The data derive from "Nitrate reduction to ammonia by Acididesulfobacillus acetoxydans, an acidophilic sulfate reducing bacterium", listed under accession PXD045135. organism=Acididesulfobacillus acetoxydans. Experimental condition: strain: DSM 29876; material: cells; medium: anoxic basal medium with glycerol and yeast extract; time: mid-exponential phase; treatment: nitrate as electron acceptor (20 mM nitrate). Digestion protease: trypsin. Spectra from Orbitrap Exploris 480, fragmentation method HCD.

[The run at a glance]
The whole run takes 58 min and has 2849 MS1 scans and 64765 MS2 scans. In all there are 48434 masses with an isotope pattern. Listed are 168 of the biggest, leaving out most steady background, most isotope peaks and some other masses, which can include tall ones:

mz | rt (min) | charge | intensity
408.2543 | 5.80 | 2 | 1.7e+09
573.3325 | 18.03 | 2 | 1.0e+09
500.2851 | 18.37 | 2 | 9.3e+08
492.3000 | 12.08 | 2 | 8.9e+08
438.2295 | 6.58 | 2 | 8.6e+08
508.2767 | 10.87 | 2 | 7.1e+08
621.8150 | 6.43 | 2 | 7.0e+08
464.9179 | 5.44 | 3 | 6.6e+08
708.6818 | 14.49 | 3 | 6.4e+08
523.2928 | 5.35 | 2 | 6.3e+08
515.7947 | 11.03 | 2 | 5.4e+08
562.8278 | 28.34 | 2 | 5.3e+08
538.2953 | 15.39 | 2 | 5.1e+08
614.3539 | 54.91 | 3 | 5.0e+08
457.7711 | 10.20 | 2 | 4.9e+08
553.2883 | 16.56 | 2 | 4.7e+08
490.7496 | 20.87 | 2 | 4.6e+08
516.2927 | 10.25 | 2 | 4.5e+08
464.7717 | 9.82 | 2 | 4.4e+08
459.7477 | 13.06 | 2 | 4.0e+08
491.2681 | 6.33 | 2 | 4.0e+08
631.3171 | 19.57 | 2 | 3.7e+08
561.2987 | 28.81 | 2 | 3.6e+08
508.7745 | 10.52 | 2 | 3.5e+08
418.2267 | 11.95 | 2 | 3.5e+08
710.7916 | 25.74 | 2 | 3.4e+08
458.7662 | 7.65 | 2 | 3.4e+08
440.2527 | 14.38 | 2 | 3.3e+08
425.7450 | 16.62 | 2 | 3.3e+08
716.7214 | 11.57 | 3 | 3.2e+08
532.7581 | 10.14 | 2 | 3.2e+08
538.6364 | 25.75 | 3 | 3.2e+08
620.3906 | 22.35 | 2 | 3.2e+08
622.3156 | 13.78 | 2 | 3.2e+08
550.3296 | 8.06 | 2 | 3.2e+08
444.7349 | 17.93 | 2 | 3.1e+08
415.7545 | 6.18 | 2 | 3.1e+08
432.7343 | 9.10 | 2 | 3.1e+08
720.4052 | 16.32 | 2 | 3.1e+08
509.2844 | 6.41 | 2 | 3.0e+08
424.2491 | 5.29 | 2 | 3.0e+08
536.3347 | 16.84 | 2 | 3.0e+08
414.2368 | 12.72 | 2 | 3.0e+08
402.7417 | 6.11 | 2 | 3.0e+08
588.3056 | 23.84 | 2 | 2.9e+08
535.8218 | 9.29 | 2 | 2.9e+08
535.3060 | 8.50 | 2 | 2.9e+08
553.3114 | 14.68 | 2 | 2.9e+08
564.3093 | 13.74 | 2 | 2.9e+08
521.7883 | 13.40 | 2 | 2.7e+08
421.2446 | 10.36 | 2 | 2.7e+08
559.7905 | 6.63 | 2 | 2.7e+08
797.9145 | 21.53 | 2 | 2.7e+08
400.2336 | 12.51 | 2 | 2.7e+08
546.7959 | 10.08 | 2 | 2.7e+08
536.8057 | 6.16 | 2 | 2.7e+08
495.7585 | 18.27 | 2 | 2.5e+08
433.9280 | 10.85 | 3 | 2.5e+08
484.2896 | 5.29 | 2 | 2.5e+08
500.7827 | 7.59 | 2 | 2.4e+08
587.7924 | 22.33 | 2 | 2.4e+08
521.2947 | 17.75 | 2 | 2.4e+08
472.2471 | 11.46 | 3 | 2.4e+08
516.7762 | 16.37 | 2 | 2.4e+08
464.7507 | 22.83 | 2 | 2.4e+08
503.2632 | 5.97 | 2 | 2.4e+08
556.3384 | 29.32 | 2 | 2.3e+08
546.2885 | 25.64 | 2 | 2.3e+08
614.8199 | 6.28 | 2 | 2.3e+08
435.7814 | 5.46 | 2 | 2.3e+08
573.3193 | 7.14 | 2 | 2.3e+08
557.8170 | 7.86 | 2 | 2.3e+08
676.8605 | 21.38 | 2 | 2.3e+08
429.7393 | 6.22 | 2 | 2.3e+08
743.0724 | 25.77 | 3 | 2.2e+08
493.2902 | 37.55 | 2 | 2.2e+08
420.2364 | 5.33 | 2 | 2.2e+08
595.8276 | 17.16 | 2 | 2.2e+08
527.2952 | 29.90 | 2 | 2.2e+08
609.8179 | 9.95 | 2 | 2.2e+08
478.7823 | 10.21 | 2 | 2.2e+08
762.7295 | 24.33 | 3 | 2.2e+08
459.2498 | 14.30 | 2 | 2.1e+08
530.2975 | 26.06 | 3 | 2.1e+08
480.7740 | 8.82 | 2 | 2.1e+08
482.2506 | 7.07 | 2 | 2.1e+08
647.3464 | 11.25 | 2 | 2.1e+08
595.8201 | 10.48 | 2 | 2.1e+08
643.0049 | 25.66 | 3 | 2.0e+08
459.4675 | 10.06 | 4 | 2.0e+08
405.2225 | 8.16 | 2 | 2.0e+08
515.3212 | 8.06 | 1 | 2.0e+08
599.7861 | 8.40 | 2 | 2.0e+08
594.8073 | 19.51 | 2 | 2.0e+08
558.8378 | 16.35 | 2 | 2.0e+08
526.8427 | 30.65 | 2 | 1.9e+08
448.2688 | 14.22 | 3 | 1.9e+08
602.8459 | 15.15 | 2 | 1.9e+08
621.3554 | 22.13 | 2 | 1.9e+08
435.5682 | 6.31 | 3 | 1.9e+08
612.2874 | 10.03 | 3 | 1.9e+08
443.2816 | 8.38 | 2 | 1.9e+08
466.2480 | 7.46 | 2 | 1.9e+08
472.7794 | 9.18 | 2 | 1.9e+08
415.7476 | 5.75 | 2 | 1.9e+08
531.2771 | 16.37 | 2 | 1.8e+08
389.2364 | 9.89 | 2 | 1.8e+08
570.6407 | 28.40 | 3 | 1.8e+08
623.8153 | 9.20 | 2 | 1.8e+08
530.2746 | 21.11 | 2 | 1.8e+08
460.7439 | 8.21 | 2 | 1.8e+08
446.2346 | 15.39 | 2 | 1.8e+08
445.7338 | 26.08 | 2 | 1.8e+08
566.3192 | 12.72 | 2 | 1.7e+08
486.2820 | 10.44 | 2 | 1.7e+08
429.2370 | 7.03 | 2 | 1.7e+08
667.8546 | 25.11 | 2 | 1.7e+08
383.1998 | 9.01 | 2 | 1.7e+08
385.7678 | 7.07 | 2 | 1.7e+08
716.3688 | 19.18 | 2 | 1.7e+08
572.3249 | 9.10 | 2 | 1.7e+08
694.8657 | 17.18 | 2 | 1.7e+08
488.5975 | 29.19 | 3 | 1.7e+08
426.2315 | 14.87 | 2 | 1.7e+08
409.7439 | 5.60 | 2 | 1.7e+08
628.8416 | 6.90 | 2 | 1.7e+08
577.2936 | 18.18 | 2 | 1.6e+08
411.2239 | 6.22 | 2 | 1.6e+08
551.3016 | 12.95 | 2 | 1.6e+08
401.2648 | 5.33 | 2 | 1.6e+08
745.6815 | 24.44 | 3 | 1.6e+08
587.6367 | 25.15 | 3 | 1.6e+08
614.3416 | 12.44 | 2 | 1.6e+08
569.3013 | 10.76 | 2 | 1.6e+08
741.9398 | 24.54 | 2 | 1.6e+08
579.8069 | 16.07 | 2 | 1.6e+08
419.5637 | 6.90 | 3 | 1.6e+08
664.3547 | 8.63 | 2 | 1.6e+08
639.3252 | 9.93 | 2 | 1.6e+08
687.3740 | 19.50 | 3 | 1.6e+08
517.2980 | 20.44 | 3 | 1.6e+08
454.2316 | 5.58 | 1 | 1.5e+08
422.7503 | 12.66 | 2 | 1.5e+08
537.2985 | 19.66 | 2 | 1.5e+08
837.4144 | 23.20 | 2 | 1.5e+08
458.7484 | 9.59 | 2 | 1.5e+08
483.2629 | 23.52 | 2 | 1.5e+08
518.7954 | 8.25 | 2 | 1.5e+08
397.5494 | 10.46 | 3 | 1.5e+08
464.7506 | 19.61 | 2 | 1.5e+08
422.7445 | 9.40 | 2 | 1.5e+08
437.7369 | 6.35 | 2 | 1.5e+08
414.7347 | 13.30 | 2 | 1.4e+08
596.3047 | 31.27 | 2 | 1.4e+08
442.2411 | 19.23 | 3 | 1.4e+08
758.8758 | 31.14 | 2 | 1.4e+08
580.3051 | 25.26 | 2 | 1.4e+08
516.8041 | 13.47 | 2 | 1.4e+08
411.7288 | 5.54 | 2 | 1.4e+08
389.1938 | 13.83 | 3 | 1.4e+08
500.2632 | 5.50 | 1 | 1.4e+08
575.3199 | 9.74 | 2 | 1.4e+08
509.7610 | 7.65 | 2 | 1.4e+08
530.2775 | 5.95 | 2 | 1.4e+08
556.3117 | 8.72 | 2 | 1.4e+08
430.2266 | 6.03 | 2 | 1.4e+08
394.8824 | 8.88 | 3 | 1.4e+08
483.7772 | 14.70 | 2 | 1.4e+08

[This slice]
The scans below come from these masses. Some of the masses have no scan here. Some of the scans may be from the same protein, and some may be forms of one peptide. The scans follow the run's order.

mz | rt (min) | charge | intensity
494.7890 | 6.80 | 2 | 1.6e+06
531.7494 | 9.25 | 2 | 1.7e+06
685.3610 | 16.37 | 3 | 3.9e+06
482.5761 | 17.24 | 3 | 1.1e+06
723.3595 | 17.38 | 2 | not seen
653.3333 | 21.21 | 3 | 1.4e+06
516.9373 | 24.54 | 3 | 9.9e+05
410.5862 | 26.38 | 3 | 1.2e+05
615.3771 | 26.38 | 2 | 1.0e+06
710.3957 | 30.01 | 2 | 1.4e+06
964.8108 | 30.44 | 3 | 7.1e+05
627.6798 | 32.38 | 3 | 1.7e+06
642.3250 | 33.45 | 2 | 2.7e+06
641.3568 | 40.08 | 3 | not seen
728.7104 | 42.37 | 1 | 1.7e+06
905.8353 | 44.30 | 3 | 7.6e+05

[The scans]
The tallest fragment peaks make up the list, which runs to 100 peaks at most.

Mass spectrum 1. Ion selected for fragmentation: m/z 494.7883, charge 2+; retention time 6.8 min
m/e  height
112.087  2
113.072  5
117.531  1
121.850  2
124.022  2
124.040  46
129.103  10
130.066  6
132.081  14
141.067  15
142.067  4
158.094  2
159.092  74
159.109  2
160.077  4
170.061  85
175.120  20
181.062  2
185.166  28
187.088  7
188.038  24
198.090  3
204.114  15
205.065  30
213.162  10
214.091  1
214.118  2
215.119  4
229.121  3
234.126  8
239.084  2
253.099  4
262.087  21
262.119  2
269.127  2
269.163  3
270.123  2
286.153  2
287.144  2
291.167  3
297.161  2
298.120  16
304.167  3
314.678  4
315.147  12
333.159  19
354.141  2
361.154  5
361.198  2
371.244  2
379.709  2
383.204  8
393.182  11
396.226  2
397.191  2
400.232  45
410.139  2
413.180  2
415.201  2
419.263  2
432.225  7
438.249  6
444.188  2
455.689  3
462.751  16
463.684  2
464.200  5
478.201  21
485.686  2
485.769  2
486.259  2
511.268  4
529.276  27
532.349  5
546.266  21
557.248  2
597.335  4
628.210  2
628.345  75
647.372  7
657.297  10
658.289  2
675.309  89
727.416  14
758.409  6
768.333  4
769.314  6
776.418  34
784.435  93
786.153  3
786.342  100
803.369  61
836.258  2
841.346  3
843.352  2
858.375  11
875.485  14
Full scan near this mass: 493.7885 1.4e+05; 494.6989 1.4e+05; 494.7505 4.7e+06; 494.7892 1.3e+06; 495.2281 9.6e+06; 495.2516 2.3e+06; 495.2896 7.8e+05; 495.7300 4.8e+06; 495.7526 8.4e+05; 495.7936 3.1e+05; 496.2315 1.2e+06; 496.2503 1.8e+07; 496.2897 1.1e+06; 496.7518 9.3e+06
Ranking:
1. IVEDLKSGK	90%
Protein: Hemerythrin HHE cation binding domain protein (DEACI_0744, A0A8S0WLN5)
Peaks accounted for:
  291.167 y3
  419.263 y4
  532.349 y5
  647.372 y6
  776.418 y7
  875.485 y8
  438.249 y8^2
  213.162 b2
  129.103 y1-H2O
  758.409 y7-H2O
  379.709 y7-H2O^2
  185.166 a2
Probably mixed in: GM(ox)GVVEPQR/2 at m/z 494.75, with y1 175.120, b2 205.065, b3 262.087, b4 361.154, y3 400.232, y4 529.276, y5 628.345, y6 727.416, y7 784.435

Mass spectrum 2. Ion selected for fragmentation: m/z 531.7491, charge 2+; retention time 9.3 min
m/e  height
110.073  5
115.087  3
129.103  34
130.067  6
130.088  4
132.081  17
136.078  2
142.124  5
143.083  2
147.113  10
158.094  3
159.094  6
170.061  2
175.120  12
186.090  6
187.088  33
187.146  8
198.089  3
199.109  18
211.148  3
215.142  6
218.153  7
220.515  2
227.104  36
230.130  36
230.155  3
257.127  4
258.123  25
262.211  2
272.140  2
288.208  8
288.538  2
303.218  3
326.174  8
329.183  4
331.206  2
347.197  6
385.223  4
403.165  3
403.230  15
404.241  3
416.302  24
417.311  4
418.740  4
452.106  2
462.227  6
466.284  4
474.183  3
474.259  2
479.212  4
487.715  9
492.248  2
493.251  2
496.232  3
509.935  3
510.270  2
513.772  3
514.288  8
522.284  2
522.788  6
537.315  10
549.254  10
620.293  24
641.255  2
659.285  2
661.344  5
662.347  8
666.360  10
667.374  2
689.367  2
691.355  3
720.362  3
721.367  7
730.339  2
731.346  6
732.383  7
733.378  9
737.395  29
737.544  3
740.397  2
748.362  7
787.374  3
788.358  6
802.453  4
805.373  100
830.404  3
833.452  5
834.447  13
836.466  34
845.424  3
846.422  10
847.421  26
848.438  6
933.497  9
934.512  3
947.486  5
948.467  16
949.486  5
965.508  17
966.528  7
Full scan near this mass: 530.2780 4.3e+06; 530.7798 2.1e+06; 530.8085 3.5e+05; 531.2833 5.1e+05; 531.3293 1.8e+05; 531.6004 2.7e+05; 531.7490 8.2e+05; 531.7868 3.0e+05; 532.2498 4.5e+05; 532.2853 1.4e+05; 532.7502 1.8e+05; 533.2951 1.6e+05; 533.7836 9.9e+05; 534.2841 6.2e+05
Ranking:
1. AWGQASDEAK	99%
Protein: Transposase (DEACI_1239, A0A8S0X6D7)
Peaks accounted for:
  147.113 y1
  218.153 y2
  347.197 y3
  462.227 y4
  549.254 y5
  620.293 y6
  748.362 y7
  805.373 y8
  496.232 y9^2
  258.123 b2
  129.103 y1-H2O
  130.088 y1-NH3
  329.183 y3-H2O
  730.339 y7-H2O
  787.374 y8-H2O
  788.358 y8-NH3
  487.715 y9-NH3^2
  230.130 a2
  257.127 internal GQA
  159.094 imm(W)

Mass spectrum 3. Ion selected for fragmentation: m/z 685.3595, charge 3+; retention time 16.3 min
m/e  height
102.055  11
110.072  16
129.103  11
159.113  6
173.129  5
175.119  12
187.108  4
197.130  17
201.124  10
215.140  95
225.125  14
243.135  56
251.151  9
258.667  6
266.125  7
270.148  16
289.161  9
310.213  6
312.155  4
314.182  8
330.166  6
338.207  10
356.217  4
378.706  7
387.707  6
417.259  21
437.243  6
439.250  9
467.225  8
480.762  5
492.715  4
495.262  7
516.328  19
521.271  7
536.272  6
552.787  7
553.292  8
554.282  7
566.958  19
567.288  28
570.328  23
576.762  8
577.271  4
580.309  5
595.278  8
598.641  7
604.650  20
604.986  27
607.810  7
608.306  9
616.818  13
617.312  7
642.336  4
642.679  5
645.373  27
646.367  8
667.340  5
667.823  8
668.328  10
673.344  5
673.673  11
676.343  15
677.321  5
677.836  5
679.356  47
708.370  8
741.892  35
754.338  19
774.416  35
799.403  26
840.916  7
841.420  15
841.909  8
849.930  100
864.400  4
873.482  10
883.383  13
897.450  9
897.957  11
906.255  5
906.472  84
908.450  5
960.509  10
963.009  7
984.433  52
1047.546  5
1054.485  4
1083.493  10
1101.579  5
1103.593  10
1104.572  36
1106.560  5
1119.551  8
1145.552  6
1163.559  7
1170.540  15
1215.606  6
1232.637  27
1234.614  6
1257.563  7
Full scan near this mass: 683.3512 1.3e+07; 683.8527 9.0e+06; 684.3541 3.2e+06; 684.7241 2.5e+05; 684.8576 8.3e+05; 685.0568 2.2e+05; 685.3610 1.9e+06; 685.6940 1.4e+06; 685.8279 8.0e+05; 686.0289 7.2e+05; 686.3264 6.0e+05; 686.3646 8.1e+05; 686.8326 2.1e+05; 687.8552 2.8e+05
Ranking:
1. ELITDLHQGSSVEEVKNR	99%
Protein: Hemerythrin HHE cation binding domain protein (DEACI_0744, A0A8S0WLN5)
Peaks accounted for:
  175.119 y1
  289.161 y2
  417.259 y3
  516.328 y4
  258.667 y4^2
  645.373 y5
  774.416 y6
  387.707 y6^2
  873.482 y7
  437.243 y7^2
  960.509 y8
  480.762 y8^2
  1047.546 y9
  1104.572 y10
  552.787 y10^2
  1232.637 y11
  616.818 y11^2
  741.892 y13^2
  799.403 y14^2
  849.930 y15^2
  566.958 y15^3
  906.472 y16^2
  604.650 y16^3
  963.009 y17^2
  243.135 b2
  356.217 b3
  314.182 y5-H2O^2
  378.706 y6-H2O^2
  1215.606 y11-NH3
  607.810 y11-H2O^2
  608.306 y11-NH3^2
  676.343 y12-H2O^2
  840.916 y15-H2O^2
  841.420 y15-NH3^2
  897.450 y16-H2O^2
  897.957 y16-NH3^2
  225.125 b2-H2O
  338.207 b3-H2O
  439.250 b4-H2O
  554.282 b5-H2O
  495.262 b9-H2O^2
  1163.559 b11-H2O
  102.055 a1
  215.140 a2
  679.356 precursor-H2O^3
  159.113 internal SV-CO
  187.108 internal SV
  251.151 internal LH
  266.125 internal HQ
  312.155 internal ITD-H2O
  330.166 internal ITD
  467.225 internal TDLH
  110.072 imm(H)
  553.292 y10^2+i
  567.288 y15^3+i
  604.986 y16^3+i
Probably mixed in: LSSVTESEEFSR/2 at m/z 685.83, with b2 201.124, y6 754.338, y7 883.383, y8 984.433, y9 1083.493, y10 1170.540, y11 1257.563

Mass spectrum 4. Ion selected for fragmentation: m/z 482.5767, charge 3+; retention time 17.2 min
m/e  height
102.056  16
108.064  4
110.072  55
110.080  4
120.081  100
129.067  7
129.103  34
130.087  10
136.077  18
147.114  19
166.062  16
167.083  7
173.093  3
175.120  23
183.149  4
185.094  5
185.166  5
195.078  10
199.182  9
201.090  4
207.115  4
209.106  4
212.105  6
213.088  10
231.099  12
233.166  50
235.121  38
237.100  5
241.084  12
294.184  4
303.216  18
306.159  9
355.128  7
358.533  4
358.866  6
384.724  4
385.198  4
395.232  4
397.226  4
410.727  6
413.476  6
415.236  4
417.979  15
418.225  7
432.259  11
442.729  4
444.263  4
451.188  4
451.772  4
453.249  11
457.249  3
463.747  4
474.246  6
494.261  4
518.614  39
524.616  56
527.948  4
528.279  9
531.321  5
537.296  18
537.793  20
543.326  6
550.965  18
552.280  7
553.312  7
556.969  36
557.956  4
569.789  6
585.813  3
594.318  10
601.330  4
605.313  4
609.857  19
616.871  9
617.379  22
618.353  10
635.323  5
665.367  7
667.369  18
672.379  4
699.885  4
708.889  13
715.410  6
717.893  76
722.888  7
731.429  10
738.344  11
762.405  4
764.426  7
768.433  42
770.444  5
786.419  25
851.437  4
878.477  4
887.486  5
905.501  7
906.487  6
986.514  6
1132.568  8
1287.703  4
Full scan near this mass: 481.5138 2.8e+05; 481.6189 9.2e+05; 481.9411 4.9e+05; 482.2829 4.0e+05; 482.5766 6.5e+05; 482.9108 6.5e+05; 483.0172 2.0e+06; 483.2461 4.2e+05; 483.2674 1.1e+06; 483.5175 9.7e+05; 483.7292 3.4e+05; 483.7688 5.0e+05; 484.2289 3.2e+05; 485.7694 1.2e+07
Ranking:
1. EENPAHPIYTFK	99%
Protein: Hemerythrin HHE cation binding domain protein (DEACI_0744, A0A8S0WLN5)
Peaks accounted for:
  147.114 y1
  294.184 y2
  395.232 y3
  768.433 y6
  384.724 y6^2
  905.501 y7
  453.249 y7^2
  537.296 y9^2
  358.533 y9^3
  594.318 y10^2
  129.103 y1-H2O
  130.087 y1-NH3
  887.486 y7-H2O
  241.084 b2-H2O
  355.128 b3-H2O
  102.056 a1
  231.099 a2
  306.159 internal PAH
  110.072 imm(H)
  120.081 imm(F)
  136.077 imm(Y)
  537.793 y9^2+i

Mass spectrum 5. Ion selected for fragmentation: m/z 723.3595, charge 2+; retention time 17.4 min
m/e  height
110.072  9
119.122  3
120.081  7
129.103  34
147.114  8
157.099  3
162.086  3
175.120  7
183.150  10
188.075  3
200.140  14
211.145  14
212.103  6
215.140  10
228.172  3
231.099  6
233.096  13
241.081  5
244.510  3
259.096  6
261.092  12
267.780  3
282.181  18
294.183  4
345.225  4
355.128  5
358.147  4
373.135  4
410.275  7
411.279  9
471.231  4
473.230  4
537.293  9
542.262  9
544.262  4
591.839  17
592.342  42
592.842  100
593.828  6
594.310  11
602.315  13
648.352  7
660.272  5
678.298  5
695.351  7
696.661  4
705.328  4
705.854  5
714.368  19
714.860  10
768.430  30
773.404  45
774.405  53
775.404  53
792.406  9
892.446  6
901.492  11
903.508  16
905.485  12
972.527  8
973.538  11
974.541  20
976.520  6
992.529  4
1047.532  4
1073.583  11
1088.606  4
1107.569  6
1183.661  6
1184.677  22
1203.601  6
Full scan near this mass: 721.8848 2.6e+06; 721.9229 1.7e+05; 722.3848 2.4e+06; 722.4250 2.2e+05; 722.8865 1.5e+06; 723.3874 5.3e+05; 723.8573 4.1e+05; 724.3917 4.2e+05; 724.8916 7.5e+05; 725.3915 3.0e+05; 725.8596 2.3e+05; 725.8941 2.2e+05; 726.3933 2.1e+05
Same neutral mass as scan 4, in a different charge state and at about the same time. Shared peaks include that scan's y1, y2, y6, y7, y9^2 and y10^2.
Ranking:
1. EENPAHPIYTFK	99%
Protein: Hemerythrin HHE cation binding domain protein (DEACI_0744, A0A8S0WLN5)
Peaks accounted for:
  147.114 y1
  294.183 y2
  768.430 y6
  905.485 y7
  976.520 y8
  1073.583 y9
  537.293 y9^2
  594.310 y10^2
  259.096 b2
  373.135 b3
  129.103 y1-H2O
  241.081 b2-H2O
  355.128 b3-H2O
  660.272 b6-H2O
  231.099 a2
  110.072 imm(H)
  120.081 imm(F)
Probably mixed in: MEPLAKPAMEAVR/2 at m/z 721.88, with y1 175.120, b2 261.092, y3 345.225, b4 471.231, b5 542.262, y8 901.492, y9 972.527

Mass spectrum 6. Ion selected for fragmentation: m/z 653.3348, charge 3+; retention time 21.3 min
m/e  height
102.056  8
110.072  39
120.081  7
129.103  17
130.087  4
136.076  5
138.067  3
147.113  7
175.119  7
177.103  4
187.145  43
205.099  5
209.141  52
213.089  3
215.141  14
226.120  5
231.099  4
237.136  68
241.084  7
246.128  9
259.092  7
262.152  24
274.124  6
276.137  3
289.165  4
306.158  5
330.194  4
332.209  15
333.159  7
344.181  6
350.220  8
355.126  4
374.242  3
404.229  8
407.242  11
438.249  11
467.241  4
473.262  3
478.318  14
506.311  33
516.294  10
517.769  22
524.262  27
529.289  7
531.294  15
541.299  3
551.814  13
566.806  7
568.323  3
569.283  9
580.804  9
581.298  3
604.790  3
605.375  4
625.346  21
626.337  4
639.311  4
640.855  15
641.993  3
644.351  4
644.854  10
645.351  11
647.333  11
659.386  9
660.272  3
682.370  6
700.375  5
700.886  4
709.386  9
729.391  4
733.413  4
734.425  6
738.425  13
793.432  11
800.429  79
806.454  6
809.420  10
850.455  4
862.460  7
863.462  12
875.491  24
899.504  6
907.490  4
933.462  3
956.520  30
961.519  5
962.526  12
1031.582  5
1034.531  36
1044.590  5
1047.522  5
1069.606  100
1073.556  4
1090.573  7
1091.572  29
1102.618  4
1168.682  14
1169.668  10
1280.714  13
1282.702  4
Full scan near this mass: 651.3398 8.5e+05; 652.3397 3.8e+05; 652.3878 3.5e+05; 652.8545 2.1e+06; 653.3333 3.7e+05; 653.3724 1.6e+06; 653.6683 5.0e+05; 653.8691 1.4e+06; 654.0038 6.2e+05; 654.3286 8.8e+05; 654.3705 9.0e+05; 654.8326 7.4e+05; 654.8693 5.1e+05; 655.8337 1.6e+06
Against scan 4, the neutral mass is about 512.27 Da heavier. Shifted by that mass, divided by the ion's charge: that scan's y1 to 659.386 (y5 here), y2 to 806.454 (y6 here), y3 to 907.490 (y7 here), y6 to 1280.714 (y10 here), y6^2 to 640.855 (y10^2 here).
Ranking:
1. EENPAHPIYTFKLENR	99%
Protein: Hemerythrin HHE cation binding domain protein (DEACI_0744, A0A8S0WLN5)
Peaks accounted for:
  175.119 y1
  289.165 y2
  531.294 y4
  659.386 y5
  330.194 y5^2
  806.454 y6
  907.490 y7
  1280.714 y10
  640.855 y10^2
  709.386 y11^2
  793.432 y13^2
  529.289 y13^3
  850.455 y14^2
  259.092 b2
  700.375 y11-H2O^2
  241.084 b2-H2O
  355.126 b3-H2O
  660.272 b6-H2O
  102.056 a1
  231.099 a2
  647.333 precursor-H2O^3
  110.072 imm(H)
  120.081 imm(F)
  136.076 imm(Y)
Probably mixed in: HVLGVPVLGGDSR/2 at m/z 653.37, with b2 237.136, y2 262.152, b3 350.220, b4 407.242, b5 506.311, y8 800.429, y10 956.520, b11 1044.590, y11 1069.606

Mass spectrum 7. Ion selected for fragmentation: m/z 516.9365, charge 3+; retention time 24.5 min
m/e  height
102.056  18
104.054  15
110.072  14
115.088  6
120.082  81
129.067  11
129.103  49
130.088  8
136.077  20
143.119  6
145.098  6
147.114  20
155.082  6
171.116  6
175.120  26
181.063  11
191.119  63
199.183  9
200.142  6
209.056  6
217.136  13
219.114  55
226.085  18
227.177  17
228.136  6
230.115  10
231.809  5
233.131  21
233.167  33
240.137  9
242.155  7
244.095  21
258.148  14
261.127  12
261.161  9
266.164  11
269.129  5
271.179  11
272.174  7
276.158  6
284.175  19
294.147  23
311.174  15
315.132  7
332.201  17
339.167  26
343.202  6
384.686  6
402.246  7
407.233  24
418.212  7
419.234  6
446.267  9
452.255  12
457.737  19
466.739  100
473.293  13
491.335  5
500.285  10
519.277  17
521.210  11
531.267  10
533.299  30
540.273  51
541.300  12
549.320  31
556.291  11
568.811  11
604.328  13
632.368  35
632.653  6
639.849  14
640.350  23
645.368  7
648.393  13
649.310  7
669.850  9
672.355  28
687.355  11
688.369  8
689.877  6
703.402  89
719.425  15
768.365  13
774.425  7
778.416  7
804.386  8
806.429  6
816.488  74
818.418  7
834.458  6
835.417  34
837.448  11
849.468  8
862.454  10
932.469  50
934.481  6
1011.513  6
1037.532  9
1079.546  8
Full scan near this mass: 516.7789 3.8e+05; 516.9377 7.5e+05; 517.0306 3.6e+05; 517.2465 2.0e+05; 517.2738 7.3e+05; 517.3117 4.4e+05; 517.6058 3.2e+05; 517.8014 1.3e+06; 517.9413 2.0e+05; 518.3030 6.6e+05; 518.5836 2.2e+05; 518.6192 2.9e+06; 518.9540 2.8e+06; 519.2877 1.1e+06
Ranking:
1. ENLLFPYMEKHK	99%
Protein: Hemerythrin HHE cation binding domain protein (DEACI_0744, A0A8S0WLN5)
Peaks accounted for:
  147.114 y1
  284.175 y2
  672.355 y5
  835.417 y6
  418.212 y6^2
  932.469 y7
  466.739 y7^2
  1079.546 y8
  540.273 y8^2
  244.095 b2
  129.103 y1-H2O
  130.088 y1-NH3
  266.164 y2-H2O
  457.737 y7-H2O^2
  531.267 y8-H2O^2
  226.085 b2-H2O
  339.167 b3-H2O
  452.255 b4-H2O
  102.056 a1
  521.210 internal PYME
  104.054 imm(M)
  110.072 imm(H)
  120.082 imm(F)
  136.077 imm(Y)
Probably mixed in: AFLAVSGIEK/2 at m/z 517.80, with b2 219.114, y2 276.158, b3 332.201, y4 446.267, y5 533.299, y6 632.368, y7 703.402, y8 816.488

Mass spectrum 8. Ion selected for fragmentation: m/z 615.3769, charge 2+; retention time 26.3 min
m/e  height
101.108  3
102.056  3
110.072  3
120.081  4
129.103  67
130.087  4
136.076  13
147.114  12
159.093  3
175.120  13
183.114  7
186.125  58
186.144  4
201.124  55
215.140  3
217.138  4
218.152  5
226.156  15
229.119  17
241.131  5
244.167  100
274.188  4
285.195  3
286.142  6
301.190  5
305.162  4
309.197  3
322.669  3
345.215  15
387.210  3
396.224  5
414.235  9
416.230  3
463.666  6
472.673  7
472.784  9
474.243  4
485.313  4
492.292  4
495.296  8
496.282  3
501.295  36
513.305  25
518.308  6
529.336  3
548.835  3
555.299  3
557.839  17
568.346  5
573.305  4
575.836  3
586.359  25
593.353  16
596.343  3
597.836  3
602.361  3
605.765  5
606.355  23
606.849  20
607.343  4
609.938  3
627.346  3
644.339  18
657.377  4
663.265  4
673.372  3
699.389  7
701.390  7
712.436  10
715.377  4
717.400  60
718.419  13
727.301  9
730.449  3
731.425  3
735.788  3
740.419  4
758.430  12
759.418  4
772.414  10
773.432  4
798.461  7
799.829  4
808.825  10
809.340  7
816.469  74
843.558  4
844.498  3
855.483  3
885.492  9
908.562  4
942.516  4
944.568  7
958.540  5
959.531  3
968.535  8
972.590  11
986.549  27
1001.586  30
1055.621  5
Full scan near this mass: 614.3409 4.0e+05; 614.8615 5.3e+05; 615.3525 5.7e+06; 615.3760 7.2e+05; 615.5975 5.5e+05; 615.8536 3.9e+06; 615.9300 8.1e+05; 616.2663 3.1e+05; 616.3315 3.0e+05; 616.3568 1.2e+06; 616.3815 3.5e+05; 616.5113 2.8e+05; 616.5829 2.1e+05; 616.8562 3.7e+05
Ranking:
1. TRELLVPVFR	90%
Protein: Nicotinate phosphoribosyltransferase (DEACI_0507, A0A8S0Y237)
Peaks accounted for:
  175.120 y1
  518.308 y4
  309.197 y5^2
  730.449 y6
  843.558 y7
  972.590 y8
  712.436 b6
  908.562 b8
  1055.621 b9
  305.162 y2-NH3
  241.131 b2-NH3
  596.343 b5-NH3
  606.355 precursor-H2O^2
  606.849 precursor-NH3^2
  102.056 imm(E)
  120.081 imm(F)
Probably mixed in: DLGKVMGALTPK/2 at m/z 615.35, with y1 147.114, b2 229.119, y2 244.167, b3 286.142, y3 345.215, b4 414.235, b5 513.305, y5 529.336, y6 586.359, y7 717.400, y8 816.469, b9 885.492, y9 944.568, y10 1001.586

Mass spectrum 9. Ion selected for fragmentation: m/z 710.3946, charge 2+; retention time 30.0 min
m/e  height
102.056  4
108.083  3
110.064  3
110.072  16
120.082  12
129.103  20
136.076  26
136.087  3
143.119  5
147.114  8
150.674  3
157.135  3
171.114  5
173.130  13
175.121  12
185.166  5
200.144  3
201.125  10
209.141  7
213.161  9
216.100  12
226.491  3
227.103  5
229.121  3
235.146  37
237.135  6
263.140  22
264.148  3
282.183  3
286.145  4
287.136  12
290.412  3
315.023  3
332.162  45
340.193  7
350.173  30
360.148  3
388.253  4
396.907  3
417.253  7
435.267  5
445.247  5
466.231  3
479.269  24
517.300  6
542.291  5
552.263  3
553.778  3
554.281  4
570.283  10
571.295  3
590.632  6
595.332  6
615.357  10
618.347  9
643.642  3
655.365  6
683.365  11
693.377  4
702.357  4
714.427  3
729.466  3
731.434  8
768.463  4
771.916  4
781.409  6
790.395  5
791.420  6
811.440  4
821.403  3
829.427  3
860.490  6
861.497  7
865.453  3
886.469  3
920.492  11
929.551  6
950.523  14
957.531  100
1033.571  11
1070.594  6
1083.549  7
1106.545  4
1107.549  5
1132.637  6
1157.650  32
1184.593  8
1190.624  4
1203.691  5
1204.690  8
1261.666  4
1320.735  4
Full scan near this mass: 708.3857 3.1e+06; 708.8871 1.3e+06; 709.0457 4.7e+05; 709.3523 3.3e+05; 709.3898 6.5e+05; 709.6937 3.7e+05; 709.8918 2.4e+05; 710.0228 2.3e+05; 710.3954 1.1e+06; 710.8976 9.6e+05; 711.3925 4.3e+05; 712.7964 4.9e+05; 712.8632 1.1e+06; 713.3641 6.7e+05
Ranking:
1. VYSLPELTEIQK	99%
Protein: Nicotinate phosphoribosyltransferase (DEACI_0507, A0A8S0Y237)
Peaks accounted for:
  147.114 y1
  517.300 y4
  618.347 y5
  731.434 y6
  957.531 y8
  479.269 y8^2
  1157.650 y10
  263.140 b2
  350.173 b3
  129.103 y1-H2O
  332.162 b3-H2O
  445.247 b4-H2O
  235.146 a2
  173.130 internal SL-CO
  201.125 internal SL
  227.103 internal PE
  570.283 internal PELTE
  683.365 internal PELTEI
  102.056 imm(E)
  136.076 imm(Y)

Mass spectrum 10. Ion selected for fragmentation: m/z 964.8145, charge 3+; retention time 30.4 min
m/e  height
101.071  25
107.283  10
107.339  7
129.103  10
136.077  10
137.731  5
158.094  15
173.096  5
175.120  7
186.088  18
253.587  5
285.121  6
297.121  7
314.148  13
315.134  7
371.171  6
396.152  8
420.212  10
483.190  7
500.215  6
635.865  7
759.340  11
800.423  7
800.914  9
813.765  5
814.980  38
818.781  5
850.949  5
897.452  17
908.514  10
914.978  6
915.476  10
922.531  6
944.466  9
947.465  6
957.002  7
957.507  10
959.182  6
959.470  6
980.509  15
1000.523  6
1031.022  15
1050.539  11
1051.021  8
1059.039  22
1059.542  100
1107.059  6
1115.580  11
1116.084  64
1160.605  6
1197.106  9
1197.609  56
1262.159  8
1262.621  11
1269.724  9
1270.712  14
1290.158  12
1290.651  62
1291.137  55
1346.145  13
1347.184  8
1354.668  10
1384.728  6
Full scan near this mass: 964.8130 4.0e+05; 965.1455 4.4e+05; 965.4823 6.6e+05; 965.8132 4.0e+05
Ranking:
1. NAQGEYLGTMEVSQDIRPIQEISGEK	90%
Protein: Hemerythrin HHE cation binding domain protein (DEACI_0744, A0A8S0WLN5)
Peaks accounted for:
  420.212 y4
  1000.523 y9
  1269.724 y11
  800.423 y14^2
  1059.039 y19^2
  1115.580 y20^2
  1197.106 y21^2
  1290.158 y23^2
  186.088 b2
  314.148 b3
  371.171 b4
  500.215 b5
  129.103 y1-H2O
  1050.539 y19-NH3^2
  1107.059 y20-NH3^2
  297.121 b3-NH3
  483.190 b5-NH3
  759.340 b7-NH3
  158.094 a2
  315.134 internal QGE
  101.071 imm(Q)
  136.077 imm(Y)

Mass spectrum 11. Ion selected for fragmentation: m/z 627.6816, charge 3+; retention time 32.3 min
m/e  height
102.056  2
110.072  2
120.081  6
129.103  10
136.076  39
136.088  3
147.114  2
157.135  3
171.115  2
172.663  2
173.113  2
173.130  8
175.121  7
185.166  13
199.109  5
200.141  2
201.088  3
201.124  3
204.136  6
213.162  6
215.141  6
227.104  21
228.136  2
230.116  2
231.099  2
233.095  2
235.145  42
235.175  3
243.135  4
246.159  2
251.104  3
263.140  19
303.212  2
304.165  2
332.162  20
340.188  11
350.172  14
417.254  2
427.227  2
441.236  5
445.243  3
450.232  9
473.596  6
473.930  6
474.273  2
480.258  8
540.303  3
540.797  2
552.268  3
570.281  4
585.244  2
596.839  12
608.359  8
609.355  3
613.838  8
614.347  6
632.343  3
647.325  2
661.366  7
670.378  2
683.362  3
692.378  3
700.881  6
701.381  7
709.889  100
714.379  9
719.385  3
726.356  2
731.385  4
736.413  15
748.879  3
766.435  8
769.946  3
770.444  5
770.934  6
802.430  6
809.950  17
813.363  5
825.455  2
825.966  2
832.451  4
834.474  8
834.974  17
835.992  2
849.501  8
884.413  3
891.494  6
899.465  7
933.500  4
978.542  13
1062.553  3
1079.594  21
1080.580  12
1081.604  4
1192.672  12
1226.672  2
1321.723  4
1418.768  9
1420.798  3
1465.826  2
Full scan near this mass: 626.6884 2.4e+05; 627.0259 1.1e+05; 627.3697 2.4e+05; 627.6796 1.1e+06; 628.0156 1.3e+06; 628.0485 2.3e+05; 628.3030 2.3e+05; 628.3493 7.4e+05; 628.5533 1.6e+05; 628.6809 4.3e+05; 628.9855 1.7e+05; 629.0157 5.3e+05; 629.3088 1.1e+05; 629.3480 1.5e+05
Compared with scan 9, the neutral mass is about 461.25 Da heavier. Recurring here: that scan's b2 and b3. Moved by the same mass: that scan's y1 to 608.359 (y5 here), y4 to 978.542 (y8 here), y5 to 1079.594 (y9 here), y6 to 1192.672 (y10 here), y8 to 1418.768 (y12 here).
Ranking:
1. VYSLPELTEIQKYAAR	99%
Protein: Nicotinate phosphoribosyltransferase (DEACI_0507, A0A8S0Y237)
Peaks accounted for:
  175.121 y1
  246.159 y2
  480.258 y4
  608.359 y5
  736.413 y6
  849.501 y7
  978.542 y8
  1079.594 y9
  540.303 y9^2
  1192.672 y10
  596.839 y10^2
  1321.723 y11
  661.366 y11^2
  1418.768 y12
  709.889 y12^2
  766.435 y13^2
  809.950 y14^2
  891.494 y15^2
  263.140 b2
  350.172 b3
  802.430 b7
  701.381 b12^2
  719.385 y6-NH3
  1062.553 y9-NH3
  700.881 y12-H2O^2
  332.162 b3-H2O
  445.243 b4-H2O
  692.378 b12-H2O^2
  235.145 a2
  173.130 internal SL-CO
  199.109 internal PE-CO
  201.124 internal SL
  215.141 internal LT
  227.104 internal PE
  231.099 internal TE
  233.095 internal YS-H2O
  243.135 internal EL
  251.104 internal YS
  340.188 internal LPE
  441.236 internal PELT
  570.281 internal PELTE
  683.362 internal PELTEI
  102.056 imm(E)
  136.076 imm(Y)

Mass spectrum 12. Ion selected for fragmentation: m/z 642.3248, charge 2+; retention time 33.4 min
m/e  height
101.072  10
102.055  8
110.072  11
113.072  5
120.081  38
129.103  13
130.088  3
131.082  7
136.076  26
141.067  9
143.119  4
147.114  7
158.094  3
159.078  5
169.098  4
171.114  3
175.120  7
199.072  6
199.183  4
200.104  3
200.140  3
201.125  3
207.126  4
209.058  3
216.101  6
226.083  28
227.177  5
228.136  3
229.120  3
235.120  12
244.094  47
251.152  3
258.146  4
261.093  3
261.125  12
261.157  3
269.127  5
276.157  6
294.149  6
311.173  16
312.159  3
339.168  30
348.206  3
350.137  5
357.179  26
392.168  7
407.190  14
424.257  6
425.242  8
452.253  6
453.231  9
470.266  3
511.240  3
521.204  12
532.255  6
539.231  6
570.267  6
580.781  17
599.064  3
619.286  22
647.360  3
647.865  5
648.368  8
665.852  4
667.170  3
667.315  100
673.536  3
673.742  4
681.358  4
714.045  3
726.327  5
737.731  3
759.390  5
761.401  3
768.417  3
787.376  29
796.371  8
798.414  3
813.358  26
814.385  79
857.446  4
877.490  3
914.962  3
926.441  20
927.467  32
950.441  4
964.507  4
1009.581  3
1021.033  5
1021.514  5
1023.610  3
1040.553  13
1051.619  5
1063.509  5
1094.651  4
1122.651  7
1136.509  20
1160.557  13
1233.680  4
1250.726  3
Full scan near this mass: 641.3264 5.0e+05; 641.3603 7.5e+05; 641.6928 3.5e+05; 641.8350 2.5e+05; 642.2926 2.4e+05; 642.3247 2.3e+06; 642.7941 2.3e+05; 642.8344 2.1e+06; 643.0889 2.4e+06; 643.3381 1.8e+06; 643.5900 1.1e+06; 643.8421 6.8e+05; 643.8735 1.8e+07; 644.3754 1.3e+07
Against scan 7, this peptide measures about 265.15 Da lighter. Recurring here: that scan's b2 and y1. Shifted by that mass: scan 7's y6 to 570.267 (y4 here), y7 to 667.315 (y5 here), y8 to 814.385 (y6 here).
Ranking:
1. ENLLFPYMEK	99%
Protein: Hemerythrin HHE cation binding domain protein (DEACI_0744, A0A8S0WLN5)
Peaks accounted for:
  147.114 y1
  276.157 y2
  570.267 y4
  667.315 y5
  814.385 y6
  927.467 y7
  1040.553 y8
  244.094 b2
  357.179 b3
  470.266 b4
  129.103 y1-H2O
  130.088 y1-NH3
  258.146 y2-H2O
  796.371 y6-H2O
  226.083 b2-H2O
  339.168 b3-H2O
  452.253 b4-H2O
  453.231 b4-NH3
  102.055 a1
  216.101 a2
  199.183 internal LL-CO
  200.140 internal NL-CO
  227.177 internal LL
  228.136 internal NL
  261.093 internal ME
  261.125 internal PY
  392.168 internal PYM
  539.231 internal FPYM
  120.081 imm(F)
  136.076 imm(Y)
Probably mixed in: GTQAAVLVDRFHIPHISTGDMFR/4 at m/z 642.84, with b2 159.078, y1 175.120, y6 726.327, y7 813.358, y8 926.441, y9 1063.509, y10 1160.557

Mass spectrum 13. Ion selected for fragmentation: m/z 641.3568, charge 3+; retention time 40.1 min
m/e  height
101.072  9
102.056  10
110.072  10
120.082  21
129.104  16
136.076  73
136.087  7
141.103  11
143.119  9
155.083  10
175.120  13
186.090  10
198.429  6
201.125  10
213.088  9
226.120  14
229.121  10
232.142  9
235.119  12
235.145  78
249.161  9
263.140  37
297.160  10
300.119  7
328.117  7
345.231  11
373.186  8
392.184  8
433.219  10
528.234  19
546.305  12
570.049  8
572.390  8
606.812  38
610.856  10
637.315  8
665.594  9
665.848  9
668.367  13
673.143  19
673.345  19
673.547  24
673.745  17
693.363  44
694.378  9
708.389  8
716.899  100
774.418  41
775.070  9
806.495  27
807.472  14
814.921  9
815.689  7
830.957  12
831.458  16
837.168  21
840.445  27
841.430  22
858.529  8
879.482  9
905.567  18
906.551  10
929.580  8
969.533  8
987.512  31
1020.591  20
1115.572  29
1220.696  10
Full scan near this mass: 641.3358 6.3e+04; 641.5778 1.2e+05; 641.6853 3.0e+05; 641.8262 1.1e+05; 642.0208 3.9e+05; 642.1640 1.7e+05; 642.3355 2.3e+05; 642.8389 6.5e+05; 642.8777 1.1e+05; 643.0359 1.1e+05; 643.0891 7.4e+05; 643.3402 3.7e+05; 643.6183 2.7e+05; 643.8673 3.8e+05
Ranking: no reliable match

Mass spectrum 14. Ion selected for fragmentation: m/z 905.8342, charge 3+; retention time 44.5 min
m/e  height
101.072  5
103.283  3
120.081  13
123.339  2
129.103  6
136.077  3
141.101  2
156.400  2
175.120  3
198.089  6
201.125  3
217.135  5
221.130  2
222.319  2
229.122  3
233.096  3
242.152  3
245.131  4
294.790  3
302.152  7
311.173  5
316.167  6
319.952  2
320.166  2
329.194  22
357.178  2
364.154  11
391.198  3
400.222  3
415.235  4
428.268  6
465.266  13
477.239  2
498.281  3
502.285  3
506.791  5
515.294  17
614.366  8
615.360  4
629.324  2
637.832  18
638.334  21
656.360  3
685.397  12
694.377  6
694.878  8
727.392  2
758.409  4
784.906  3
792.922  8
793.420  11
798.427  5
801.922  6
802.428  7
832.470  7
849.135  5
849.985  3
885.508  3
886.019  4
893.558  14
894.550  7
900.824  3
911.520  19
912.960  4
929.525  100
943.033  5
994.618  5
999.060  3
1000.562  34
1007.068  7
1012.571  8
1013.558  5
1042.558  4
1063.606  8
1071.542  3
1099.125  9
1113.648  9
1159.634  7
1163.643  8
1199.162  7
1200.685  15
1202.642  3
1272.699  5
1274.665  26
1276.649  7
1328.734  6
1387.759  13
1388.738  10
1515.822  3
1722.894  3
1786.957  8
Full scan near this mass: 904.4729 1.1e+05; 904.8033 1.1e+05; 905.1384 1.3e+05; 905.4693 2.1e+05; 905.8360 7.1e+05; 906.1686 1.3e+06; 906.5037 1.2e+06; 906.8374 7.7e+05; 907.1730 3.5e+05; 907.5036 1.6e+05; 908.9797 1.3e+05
Ranking:
1. TMLRPQAITFDIQSLAPFAVSVPGR	99%
Protein: YopX protein (DEACI_1150, A0A8S0XAZ1)
Peaks accounted for:
  175.120 y1
  329.194 y3
  428.268 y4
  515.294 y5
  614.366 y6
  685.397 y7
  832.470 y8
  929.525 y9
  465.266 y9^2
  1000.562 y10
  1113.648 y11
  1200.685 y12
  1328.734 y13
  233.096 b2
  502.285 b4
  727.392 b6
  798.427 b7
  911.520 b8
  1012.571 b9
  506.791 b9^2
  1159.634 b10
  1274.665 b11
  637.832 b11^2
  1387.759 b12
  694.377 b12^2
  1515.822 b13
  758.409 b13^2
  801.922 b14^2
  1786.957 b16
  656.360 y13-NH3^2
  498.281 b9-NH3^2
  629.324 b11-NH3^2
  792.922 b14-H2O^2
  793.420 b14-NH3^2
  1042.558 b19-H2O^2
  201.125 internal SL
  242.152 internal IQ
  245.131 internal ML
  316.167 internal APF
  357.178 internal DIQ
  364.154 internal TFD
  400.222 internal QSLA
  415.235 internal PFAV
  477.239 internal ITFD
  101.072 imm(Q)
  120.081 imm(F)
  638.334 b11^2+i
  694.878 b12^2+i
  802.428 b14^2+i

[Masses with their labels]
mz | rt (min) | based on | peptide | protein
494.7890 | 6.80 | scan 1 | IVEDLKSGK | Hemerythrin HHE cation binding domain protein (A0A8S0WLN5)
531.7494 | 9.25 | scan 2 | AWGQASDEAK | Transposase (A0A8S0X6D7)
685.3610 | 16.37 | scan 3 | ELITDLHQGSSVEEVKNR | Hemerythrin HHE cation binding domain protein (A0A8S0WLN5)
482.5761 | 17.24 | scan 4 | EENPAHPIYTFK | Hemerythrin HHE cation binding domain protein (A0A8S0WLN5)
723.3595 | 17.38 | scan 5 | EENPAHPIYTFK | Hemerythrin HHE cation binding domain protein (A0A8S0WLN5)
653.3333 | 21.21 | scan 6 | EENPAHPIYTFKLENR | Hemerythrin HHE cation binding domain protein (A0A8S0WLN5)
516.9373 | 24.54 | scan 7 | ENLLFPYMEKHK | Hemerythrin HHE cation binding domain protein (A0A8S0WLN5)
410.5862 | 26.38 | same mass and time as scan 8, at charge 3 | TRELLVPVFR | Nicotinate phosphoribosyltransferase (A0A8S0Y237)
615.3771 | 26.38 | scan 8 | TRELLVPVFR | Nicotinate phosphoribosyltransferase (A0A8S0Y237)
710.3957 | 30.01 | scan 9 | VYSLPELTEIQK | Nicotinate phosphoribosyltransferase (A0A8S0Y237)
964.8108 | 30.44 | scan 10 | NAQGEYLGTMEVSQDIRPIQEISGEK | Hemerythrin HHE cation binding domain protein (A0A8S0WLN5)
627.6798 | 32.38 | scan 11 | VYSLPELTEIQKYAAR | Nicotinate phosphoribosyltransferase (A0A8S0Y237)
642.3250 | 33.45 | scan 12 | ENLLFPYMEK | Hemerythrin HHE cation binding domain protein (A0A8S0WLN5)
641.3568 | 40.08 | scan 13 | unlabelled | -
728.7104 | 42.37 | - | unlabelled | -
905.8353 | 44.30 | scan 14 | TMLRPQAITFDIQSLAPFAVSVPGR | YopX protein (A0A8S0XAZ1)

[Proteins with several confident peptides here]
- Scans 1, 3, 4, 5, 6, 7, 10 and 12: 7 peptides of Hemerythrin HHE cation binding domain protein (DEACI_0744, A0A8S0WLN5). These scans cover residues 17-34, 89-104, 151-162, 347-355 and 379-404 of its 410 residues.
- Scans 8, 9 and 11: 3 peptides of Nicotinate phosphoribosyltransferase (DEACI_0507, A0A8S0Y237). These scans cover residues 401-410 and 415-430 of its 476 residues.